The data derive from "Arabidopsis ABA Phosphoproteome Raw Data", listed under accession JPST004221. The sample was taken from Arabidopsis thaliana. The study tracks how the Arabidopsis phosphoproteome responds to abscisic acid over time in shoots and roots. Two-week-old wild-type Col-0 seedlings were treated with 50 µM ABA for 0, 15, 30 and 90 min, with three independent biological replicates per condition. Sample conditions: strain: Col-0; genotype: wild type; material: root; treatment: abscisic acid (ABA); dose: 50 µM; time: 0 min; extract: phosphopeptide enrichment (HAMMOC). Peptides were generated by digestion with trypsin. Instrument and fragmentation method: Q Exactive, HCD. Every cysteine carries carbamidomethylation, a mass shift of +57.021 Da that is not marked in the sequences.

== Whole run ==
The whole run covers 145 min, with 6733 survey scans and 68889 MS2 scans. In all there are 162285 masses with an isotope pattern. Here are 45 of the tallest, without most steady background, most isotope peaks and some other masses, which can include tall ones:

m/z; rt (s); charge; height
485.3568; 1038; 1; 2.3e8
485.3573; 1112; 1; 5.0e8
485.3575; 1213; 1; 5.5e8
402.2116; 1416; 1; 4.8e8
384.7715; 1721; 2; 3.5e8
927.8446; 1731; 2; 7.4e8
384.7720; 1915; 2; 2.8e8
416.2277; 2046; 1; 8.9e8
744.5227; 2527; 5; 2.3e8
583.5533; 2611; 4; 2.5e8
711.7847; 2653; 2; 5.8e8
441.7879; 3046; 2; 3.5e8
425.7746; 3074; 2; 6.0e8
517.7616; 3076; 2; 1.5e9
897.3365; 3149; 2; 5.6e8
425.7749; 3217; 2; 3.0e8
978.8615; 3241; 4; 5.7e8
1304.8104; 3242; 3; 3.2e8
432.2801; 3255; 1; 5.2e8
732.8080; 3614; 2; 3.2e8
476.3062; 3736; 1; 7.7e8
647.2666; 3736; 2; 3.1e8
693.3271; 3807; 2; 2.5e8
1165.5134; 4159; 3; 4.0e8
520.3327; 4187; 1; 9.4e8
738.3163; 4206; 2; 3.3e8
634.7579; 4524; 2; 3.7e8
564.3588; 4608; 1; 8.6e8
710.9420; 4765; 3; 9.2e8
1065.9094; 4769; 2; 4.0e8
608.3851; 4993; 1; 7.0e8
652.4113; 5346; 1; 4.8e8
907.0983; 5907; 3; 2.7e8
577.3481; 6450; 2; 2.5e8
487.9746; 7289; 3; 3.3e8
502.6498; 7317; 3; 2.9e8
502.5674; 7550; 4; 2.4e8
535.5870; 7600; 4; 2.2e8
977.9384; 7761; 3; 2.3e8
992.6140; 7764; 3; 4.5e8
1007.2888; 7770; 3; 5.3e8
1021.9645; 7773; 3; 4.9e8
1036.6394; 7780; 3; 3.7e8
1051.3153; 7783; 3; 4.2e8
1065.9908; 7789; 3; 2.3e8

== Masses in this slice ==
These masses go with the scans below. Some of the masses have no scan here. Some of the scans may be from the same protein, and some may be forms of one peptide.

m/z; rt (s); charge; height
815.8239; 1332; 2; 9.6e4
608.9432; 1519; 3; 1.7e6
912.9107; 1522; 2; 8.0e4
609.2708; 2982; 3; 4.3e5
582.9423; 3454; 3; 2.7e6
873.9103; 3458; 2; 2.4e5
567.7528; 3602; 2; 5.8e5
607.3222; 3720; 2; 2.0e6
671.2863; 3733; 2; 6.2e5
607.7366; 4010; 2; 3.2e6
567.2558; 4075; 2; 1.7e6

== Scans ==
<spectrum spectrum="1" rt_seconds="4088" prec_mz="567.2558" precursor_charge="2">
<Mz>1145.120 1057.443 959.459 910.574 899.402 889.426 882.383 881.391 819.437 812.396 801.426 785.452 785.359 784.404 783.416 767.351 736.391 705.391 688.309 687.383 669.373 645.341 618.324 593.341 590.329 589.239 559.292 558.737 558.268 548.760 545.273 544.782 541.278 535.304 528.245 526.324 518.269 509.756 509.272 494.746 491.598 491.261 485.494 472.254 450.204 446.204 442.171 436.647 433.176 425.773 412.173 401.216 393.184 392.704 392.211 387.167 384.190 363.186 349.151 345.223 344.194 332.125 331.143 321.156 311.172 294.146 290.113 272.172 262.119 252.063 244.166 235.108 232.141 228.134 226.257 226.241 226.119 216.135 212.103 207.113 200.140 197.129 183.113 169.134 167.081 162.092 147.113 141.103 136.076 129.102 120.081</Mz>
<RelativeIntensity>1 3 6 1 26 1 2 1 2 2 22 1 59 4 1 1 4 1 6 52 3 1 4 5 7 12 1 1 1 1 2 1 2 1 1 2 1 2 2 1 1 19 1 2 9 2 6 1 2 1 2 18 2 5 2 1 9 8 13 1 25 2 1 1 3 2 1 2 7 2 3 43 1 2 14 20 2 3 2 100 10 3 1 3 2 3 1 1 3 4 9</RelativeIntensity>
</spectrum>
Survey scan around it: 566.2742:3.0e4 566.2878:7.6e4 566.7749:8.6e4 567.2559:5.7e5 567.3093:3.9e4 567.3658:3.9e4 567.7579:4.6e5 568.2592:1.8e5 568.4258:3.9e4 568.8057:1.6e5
Peptide candidates: {"SFNPVFGAS(ph)K": "secure"}
Source protein: hypothetical protein (AT9943_LOCUS18968, A0A7G2F6Y8)
Interpreted peaks:
imm(F): 120.081
y1-H2O: 129.102
y1: 147.113
internal PV-CO: 169.134
internal PV: 197.129
a2: 207.113
internal NP: 212.103
y2-H3PO4: 216.135
b2: 235.108
internal FN: 262.119
internal NPV: 311.172
a3: 321.156
b3-H2O: 331.143
b3-NH3: 332.125
y4-H3PO4: 344.194
b3: 349.151
y7(2+): 393.184
y8-H3PO4(2+): 401.216
y4: 442.171
b4: 446.204
y8(2+): 450.204
internal PVFGA: 472.254
y5-H3PO4: 491.261
prec-H3PO4(2+): 518.269
b5-NH3: 528.245
b5: 545.273
prec-NH3(2+): 558.737
y5: 589.239
y6-H3PO4: 590.329
y7-H3PO4: 687.383
y6: 688.309
y7-H2O: 767.351
y7: 785.359
y8-H3PO4: 801.426
y8-H2O: 881.391
y8-NH3: 882.383
b9-H3PO4: 889.426
y8: 899.402

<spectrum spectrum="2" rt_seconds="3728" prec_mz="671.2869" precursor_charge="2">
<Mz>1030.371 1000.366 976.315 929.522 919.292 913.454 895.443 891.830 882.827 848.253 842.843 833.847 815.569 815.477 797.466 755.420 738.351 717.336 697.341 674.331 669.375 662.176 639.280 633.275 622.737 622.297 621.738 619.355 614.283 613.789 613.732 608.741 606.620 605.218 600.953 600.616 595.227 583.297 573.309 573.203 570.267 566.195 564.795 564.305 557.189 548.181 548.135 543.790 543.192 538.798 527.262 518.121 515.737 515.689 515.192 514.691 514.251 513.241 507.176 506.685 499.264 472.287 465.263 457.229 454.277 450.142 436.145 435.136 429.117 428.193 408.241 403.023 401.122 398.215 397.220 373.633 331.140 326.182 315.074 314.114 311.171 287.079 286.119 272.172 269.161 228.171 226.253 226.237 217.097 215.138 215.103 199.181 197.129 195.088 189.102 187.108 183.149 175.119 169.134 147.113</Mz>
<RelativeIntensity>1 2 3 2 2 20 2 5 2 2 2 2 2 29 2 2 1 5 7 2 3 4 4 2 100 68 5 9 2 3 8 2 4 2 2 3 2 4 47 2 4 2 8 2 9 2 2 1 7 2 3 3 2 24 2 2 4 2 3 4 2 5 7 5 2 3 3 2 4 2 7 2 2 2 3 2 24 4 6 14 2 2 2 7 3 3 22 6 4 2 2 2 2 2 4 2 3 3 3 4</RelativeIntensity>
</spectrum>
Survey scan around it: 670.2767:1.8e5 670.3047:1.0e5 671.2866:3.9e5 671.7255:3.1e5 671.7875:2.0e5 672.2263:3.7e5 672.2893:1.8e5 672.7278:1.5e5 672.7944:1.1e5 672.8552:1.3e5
Peptide candidates: {"S(ph)FNPVFGAS(ph)KK": "secure"}
Source protein: hypothetical protein (AT9943_LOCUS18968, A0A7G2F6Y8)
Interpreted peaks:
y1: 147.113
b2-H3PO4: 217.097
a2: 287.079
internal NPV: 311.171
b2: 315.074
b3-H3PO4: 331.140
a3: 401.122
y8-H3PO4(2+): 408.241
b4-H3PO4: 428.193
b3: 429.117
y8(2+): 457.229
y9-H3PO4(2+): 465.263
y5-H3PO4: 472.287
y4: 513.241
y9(2+): 514.251
b5-H3PO4: 527.262
y10-H3PO4(2+): 538.798
y5: 570.267
y6-H3PO4: 619.355
prec-H3PO4(2+): 622.297
b6-H3PO4: 674.331
y6: 717.336
y8-H3PO4: 815.477
y8-H2O: 895.443
y8: 913.454
y9-H3PO4: 929.522

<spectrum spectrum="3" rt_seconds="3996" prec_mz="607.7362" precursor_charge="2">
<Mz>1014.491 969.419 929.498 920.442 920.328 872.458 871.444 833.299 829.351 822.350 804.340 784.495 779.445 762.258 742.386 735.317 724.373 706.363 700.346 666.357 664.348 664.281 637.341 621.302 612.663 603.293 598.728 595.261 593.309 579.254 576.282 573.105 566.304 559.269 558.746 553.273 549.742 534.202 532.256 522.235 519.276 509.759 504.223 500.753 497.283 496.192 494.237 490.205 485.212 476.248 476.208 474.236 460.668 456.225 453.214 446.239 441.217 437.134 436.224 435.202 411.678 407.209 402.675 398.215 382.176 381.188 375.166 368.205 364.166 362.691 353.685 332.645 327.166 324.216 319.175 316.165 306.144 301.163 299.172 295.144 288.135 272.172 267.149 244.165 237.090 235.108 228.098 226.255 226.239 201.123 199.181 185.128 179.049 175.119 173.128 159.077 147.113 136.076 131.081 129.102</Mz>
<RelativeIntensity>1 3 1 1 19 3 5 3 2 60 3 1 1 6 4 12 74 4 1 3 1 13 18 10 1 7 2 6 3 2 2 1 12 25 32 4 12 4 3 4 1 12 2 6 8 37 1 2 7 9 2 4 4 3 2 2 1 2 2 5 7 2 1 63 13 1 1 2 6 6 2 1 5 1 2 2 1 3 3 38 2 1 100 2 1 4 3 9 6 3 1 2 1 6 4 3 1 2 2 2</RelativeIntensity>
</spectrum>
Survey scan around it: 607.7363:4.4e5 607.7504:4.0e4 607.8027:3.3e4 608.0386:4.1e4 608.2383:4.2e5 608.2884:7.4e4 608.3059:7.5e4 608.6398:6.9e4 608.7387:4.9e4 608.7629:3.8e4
Peptide candidates: {"FFSAS(ph)VPGS(ph)R": "secure"}
Source protein: hypothetical protein (AT9943_LOCUS18968, A0A7G2F6Y8)
Interpreted peaks:
internal SA-CO: 131.081
internal SA: 159.077
y1: 175.119
internal FS: 235.108
a2: 267.149
internal FSA-H2O: 288.135
b2: 295.144
y3-H3PO4: 301.163
internal FSA: 306.144
y6-H3PO4(2+): 332.645
b3-H2O: 364.166
b3: 382.176
y4-H3PO4: 398.215
y8-H3PO4(2+): 411.678
b4-H2O: 435.202
b4: 453.214
y8(2+): 460.668
y9-H3PO4(2+): 485.212
y4: 496.192
y5-H3PO4: 497.283
b5-H3PO4: 522.235
y9(2+): 534.202
prec-H3PO4(2+): 558.746
y5: 595.261
prec-H2O(2+): 598.728
b6-H3PO4: 621.302
y6-H3PO4: 664.281
y7-H3PO4: 735.317
y6: 762.258
y8-H3PO4: 822.350
y7: 833.299
y8: 920.328
y9-H3PO4: 969.419

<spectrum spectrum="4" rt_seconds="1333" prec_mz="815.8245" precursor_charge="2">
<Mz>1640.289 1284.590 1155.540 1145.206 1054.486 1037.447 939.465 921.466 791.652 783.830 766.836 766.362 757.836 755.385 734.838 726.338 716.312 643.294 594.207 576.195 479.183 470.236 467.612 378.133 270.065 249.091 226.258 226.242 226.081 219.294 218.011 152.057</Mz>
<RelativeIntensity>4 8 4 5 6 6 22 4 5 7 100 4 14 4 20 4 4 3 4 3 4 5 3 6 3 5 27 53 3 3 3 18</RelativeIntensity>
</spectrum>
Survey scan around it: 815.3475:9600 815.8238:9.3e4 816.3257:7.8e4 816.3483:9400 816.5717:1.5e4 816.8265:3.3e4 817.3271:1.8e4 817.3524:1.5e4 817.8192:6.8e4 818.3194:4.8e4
Peptide candidates: {"TM(ox)ETDPSSHSS(ph)LSR": "outside chance", "TM(ox)ETDPSSHS(ph)SLSR": "outside chance", "TM(ox)ETDPSSHSSLS(ph)R": "outside chance", "TM(ox)ETDPSS(ph)HSSLSR": "outside chance"}
Source protein: hypothetical protein (AT9943_LOCUS18968, A0A7G2F6Y8)
Interpreted peaks under the best match:
b2: 249.091
b3: 378.133
y9-H3PO4(2+): 470.236
b4: 479.183
b5-H2O: 576.195
b5: 594.207
y13-H3PO4(2+): 716.312
y7-H3PO4: 755.385
prec-H3PO4(2+): 766.836
prec-CH4SO(2+): 783.830
y9-H3PO4: 939.465
y9: 1037.447
y10-H3PO4: 1054.486
y11-H3PO4: 1155.540
y12-H3PO4: 1284.590

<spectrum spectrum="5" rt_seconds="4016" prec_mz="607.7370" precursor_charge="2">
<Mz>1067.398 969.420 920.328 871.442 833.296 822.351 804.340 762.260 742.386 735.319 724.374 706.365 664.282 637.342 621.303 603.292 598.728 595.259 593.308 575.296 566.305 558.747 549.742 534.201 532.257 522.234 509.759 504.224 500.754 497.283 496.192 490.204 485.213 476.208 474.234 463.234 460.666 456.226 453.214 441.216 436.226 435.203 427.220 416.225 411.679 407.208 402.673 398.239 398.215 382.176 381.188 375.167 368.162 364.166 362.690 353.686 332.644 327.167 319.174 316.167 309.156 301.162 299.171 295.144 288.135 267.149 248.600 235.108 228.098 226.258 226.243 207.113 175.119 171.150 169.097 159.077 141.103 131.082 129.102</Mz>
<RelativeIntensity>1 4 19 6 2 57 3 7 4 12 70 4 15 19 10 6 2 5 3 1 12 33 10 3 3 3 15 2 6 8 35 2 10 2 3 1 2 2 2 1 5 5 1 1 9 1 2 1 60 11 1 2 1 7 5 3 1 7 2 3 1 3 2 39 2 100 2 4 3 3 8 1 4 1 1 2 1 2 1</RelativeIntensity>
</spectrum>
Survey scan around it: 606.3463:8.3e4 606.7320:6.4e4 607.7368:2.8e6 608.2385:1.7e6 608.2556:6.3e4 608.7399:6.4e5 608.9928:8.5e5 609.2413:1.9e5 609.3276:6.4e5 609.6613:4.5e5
The same precursor as scan 3 and at about the same time. Recurring here: that scan's y1, y4, y5, y6, y7, y8, y8(2+) and y9(2+).
Peptide candidates: {"FFSAS(ph)VPGS(ph)R": "secure"}
Source protein: hypothetical protein (AT9943_LOCUS18968, A0A7G2F6Y8)
Interpreted peaks:
internal SA-CO: 131.082
internal SA: 159.077
y1: 175.119
internal FS-CO: 207.113
internal FS: 235.108
a2: 267.149
b2: 295.144
y3-H3PO4: 301.162
y6-H3PO4(2+): 332.644
b3-H2O: 364.166
y7-H3PO4(2+): 368.162
b3: 382.176
y4-H3PO4: 398.215
y8-H3PO4(2+): 411.679
b4-H2O: 435.203
b4: 453.214
y8(2+): 460.666
y9-H3PO4(2+): 485.213
y4: 496.192
y5-H3PO4: 497.283
b5-H3PO4: 522.234
y9(2+): 534.201
prec-H3PO4(2+): 558.747
y5: 595.259
prec-H2O(2+): 598.728
b6-H3PO4: 621.303
y6-H3PO4: 664.282
y7-H3PO4: 735.319
y6: 762.260
y8-H3PO4: 822.351
y7: 833.296
y8: 920.328
y9-H3PO4: 969.420
y9: 1067.398

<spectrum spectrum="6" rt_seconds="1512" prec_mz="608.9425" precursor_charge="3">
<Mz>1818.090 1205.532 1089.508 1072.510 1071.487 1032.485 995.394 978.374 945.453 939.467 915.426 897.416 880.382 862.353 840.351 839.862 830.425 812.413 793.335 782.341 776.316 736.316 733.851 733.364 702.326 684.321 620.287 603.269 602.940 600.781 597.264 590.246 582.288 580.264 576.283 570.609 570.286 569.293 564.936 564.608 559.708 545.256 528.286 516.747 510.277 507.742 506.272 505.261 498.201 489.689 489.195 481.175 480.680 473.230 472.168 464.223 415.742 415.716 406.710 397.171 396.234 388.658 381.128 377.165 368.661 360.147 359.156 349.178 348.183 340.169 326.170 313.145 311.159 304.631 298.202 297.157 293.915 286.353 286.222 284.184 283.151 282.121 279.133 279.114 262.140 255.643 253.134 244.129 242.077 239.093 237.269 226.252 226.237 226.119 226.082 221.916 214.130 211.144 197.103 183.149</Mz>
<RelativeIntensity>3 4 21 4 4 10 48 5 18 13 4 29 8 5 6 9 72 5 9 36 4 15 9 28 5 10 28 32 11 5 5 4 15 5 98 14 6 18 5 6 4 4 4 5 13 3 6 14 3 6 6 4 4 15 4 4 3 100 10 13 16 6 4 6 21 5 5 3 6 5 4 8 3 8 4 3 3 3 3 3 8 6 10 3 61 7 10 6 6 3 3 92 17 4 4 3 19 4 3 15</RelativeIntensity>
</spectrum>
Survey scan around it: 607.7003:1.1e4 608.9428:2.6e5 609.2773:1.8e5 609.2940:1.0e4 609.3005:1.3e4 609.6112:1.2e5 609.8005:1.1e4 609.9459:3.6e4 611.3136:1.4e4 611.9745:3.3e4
Peptide candidates: {"RGS(ph)INQGSDPIDKDDK": "secure"}
Source protein: hypothetical protein (AT9943_LOCUS18968, A0A7G2F6Y8)
Interpreted peaks:
internal PI-CO: 183.149
b2-NH3: 197.103
internal PI: 211.144
b2: 214.130
b4-NH3(2+): 239.093
y2-H2O: 244.129
y4(2+): 253.134
b5-H3PO4(2+): 255.643
y2: 262.140
b3-H3PO4: 283.151
b5(2+): 304.631
internal DPI: 326.170
b7-H3PO4(2+): 348.183
y3-H2O: 359.156
b6(2+): 368.661
y3: 377.165
b3: 381.128
b7-NH3(2+): 388.658
b4-H3PO4: 396.234
b7(2+): 397.171
y7-H2O(2+): 406.710
y7(2+): 415.716
y8-H2O(2+): 464.223
y8(2+): 473.230
b9-H2O(2+): 489.195
b9-NH3(2+): 489.689
b9(2+): 498.201
y4: 505.261
y9-H2O(2+): 507.742
b5-H3PO4: 510.277
y9(2+): 516.747
y10(2+): 545.256
internal PIDKD: 569.293
prec-H3PO4(3+): 576.283
b5-H2O: 590.246
prec-H2O(3+): 602.940
b11(2+): 603.269
y5: 620.287
internal PIDKDD: 684.321
b6: 736.316
b7-NH3: 776.316
b14(2+): 782.341
b7: 793.335
y7-H2O: 812.413
y7: 830.425
b15(2+): 839.862
b8-H2O: 862.353
b9-H3PO4: 897.416
y8: 945.453
b9-NH3: 978.374
b9: 995.394
y9: 1032.485
y10-H2O: 1071.487
y10: 1089.508
b11: 1205.532

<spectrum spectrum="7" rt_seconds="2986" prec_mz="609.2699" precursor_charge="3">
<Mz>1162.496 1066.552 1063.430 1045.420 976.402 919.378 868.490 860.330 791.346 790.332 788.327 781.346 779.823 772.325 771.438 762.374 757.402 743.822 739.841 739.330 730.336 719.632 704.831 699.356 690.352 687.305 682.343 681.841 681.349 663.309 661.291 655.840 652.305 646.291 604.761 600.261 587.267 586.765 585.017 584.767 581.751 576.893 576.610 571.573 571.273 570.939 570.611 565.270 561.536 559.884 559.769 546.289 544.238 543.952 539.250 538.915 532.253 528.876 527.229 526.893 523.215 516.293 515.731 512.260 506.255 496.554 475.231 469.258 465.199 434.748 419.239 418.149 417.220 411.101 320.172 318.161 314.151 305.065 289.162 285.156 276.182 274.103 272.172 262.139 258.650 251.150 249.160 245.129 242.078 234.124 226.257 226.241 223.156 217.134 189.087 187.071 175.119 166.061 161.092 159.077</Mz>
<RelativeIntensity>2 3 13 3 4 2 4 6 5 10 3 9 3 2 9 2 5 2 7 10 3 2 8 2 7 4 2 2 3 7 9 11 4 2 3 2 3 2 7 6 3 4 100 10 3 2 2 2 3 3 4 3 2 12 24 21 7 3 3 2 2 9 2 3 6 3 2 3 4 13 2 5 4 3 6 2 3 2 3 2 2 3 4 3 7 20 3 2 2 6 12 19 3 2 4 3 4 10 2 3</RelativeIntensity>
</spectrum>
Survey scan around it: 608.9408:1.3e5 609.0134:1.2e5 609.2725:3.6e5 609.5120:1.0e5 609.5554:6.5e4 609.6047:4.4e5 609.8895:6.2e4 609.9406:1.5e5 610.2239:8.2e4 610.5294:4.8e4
Peptide candidates: {"IHS(ph)PFES(ph)PPKNGLDK": "secure"}
Source protein: hypothetical protein (AT9943_LOCUS18968, A0A7G2F6Y8)
Interpreted peaks:
a2: 223.156
b2: 251.150
y2: 262.139
internal NGL: 285.156
b3-H3PO4: 320.172
b4-H3PO4: 417.220
b3: 418.149
y8(2+): 434.748
y9-H3PO4(2+): 469.258
y5: 546.289
y14(3+): 571.573
prec-H3PO4(3+): 576.610
y12-H3PO4(2+): 655.840
y12(2+): 704.831
y7: 771.438
y13-NH3(2+): 779.823
y13(2+): 788.327
b7-H3PO4: 860.330
y8: 868.490
y10-H3PO4: 1066.552

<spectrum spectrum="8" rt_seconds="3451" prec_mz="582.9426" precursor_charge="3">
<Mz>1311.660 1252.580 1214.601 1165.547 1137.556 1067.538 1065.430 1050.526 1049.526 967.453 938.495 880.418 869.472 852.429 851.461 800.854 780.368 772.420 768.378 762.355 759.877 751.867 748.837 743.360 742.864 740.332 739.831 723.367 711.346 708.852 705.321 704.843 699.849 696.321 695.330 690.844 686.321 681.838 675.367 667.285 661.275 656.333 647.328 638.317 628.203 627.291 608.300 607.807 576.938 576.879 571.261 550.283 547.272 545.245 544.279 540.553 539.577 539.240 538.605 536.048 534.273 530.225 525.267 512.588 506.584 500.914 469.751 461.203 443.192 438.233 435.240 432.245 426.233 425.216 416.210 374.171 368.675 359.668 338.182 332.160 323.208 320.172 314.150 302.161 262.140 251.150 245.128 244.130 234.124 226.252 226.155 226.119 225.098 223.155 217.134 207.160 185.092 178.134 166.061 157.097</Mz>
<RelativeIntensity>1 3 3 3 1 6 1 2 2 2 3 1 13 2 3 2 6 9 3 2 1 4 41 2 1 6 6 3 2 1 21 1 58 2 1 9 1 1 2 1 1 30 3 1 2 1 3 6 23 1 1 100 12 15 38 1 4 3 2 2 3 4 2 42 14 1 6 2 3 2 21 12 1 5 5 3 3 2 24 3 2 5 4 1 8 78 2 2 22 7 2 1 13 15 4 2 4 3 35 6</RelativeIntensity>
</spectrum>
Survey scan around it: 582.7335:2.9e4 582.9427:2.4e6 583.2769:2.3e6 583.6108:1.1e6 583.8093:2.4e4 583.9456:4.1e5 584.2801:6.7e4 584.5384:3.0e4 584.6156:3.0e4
Compared with scan 7, the neutral mass is about 78.98 Da lighter. The peaks in common include that scan's b2 and y2. Shifted by that mass, divided by the ion's charge: that scan's y13(2+) to 748.837, y14(3+) to 545.245.
Peptide candidates: {"IHSPFES(ph)PPKN(deam)GLDK": "probable"}
Source protein: hypothetical protein (AT9943_LOCUS18968, A0A7G2F6Y8)
Interpreted peaks:
internal SP-CO: 157.097
internal SP: 185.092
internal PF-CO: 217.134
a2: 223.155
internal HS: 225.098
internal PK: 226.155
y2-H2O: 244.130
internal PF: 245.128
b2: 251.150
y2: 262.140
internal SPF-H2O: 314.150
b3-H2O: 320.172
internal PPK: 323.208
internal SPF: 332.160
b3: 338.182
internal PFE: 374.171
y8-H2O(2+): 426.233
y4: 432.245
internal PPKN(deam): 438.233
internal SPFE: 461.203
y9-H3PO4(2+): 469.751
y10-H3PO4(2+): 534.273
y14(3+): 545.245
y5: 547.272
prec-H3PO4(3+): 550.283
prec-H2O(3+): 576.938
y11-H3PO4(2+): 607.807
y12-H3PO4(2+): 656.333
y6: 675.367
y12-H2O(2+): 696.321
y13-H3PO4(2+): 699.849
y12(2+): 705.321
b6: 711.346
y13-H2O(2+): 739.831
y13-H2O(2+) 13C: 740.332
y13(2+): 748.837
b14-H3PO4(2+): 751.867
y14-H3PO4(2+): 768.378
y7: 772.420
b7-H3PO4: 780.368
b14(2+): 800.854
y8-H2O: 851.461
y8: 869.472
y9-H3PO4: 938.495
y10-H3PO4: 1067.538
y11-H3PO4: 1214.601
y12-H3PO4: 1311.660

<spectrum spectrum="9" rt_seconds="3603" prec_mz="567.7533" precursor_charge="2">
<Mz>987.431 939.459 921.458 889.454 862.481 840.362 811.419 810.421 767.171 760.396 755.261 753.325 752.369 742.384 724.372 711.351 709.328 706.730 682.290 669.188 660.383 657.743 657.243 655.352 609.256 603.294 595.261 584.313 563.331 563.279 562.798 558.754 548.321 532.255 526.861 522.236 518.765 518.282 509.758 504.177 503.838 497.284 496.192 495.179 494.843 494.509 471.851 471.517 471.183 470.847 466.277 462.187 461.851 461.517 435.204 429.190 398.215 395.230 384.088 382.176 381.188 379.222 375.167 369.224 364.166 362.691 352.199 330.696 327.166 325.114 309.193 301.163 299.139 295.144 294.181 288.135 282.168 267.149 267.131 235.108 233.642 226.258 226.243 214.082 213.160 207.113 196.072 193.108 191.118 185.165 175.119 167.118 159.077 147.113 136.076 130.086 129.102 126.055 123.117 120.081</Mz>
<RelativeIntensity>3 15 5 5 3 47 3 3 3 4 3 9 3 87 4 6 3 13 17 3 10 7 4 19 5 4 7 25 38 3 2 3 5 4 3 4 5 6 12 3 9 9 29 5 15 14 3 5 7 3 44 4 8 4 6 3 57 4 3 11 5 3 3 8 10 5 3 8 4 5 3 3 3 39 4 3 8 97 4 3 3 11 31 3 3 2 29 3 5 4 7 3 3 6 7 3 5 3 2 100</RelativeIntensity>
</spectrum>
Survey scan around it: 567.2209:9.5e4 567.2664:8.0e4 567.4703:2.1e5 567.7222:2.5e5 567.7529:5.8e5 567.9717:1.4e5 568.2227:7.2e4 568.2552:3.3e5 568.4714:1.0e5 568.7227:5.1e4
Against scan 3, this peptide measures about 79.97 Da lighter. Shared peaks include scan 3's b2, b3, y1, y4 and y5. Shifted by that mass: that scan's y6 to 682.290, y7 to 753.325, y8 to 840.362.
Peptide candidates: {"FFSASVPGS(ph)R": "secure"}
Source protein: hypothetical protein (AT9943_LOCUS18968, A0A7G2F6Y8)
Interpreted peaks:
imm(F): 120.081
internal SA: 159.077
y1: 175.119
internal FS-CO: 207.113
internal FS: 235.108
a2: 267.149
b2: 295.144
y3-H3PO4: 301.163
b3-H2O: 364.166
b3: 382.176
y4-H3PO4: 398.215
b4-H2O: 435.204
y4: 496.192
y5-H3PO4: 497.284
prec-H3PO4(2+): 518.765
b5-H2O: 522.236
y6-H3PO4: 584.313
y5: 595.261
y7-H3PO4: 655.352
y6: 682.290
y8-H3PO4: 742.384
y7: 753.325
y8: 840.362
y9-H3PO4: 889.454
y9: 987.431

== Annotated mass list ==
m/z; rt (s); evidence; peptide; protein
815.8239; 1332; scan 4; TM(ox)ETDPSSHSS(ph)LSR (site uncertain); hypothetical protein (A0A7G2F6Y8)
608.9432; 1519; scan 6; RGS(ph)INQGSDPIDKDDK; hypothetical protein (A0A7G2F6Y8)
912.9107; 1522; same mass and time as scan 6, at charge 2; RGS(ph)INQGSDPIDKDDK; hypothetical protein (A0A7G2F6Y8)
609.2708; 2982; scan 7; IHS(ph)PFES(ph)PPKNGLDK; hypothetical protein (A0A7G2F6Y8)
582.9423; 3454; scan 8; IHSPFES(ph)PPKN(deam)GLDK; hypothetical protein (A0A7G2F6Y8)
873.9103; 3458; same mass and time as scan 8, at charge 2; IHSPFES(ph)PPKN(deam)GLDK; hypothetical protein (A0A7G2F6Y8)
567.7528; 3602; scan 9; FFSASVPGS(ph)R; hypothetical protein (A0A7G2F6Y8)
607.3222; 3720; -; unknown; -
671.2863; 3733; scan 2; S(ph)FNPVFGAS(ph)KK; hypothetical protein (A0A7G2F6Y8)
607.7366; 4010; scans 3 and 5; FFSAS(ph)VPGS(ph)R; hypothetical protein (A0A7G2F6Y8)
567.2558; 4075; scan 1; SFNPVFGAS(ph)K; hypothetical protein (A0A7G2F6Y8)

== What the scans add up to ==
- Scans 1, 2, 3, 4, 5, 6, 7, 8 and 9: 6 peptides of hypothetical protein (AT9943_LOCUS18968, A0A7G2F6Y8). These scans cover residues 185-199, 723-752 and 808-828 of its 1078 residues.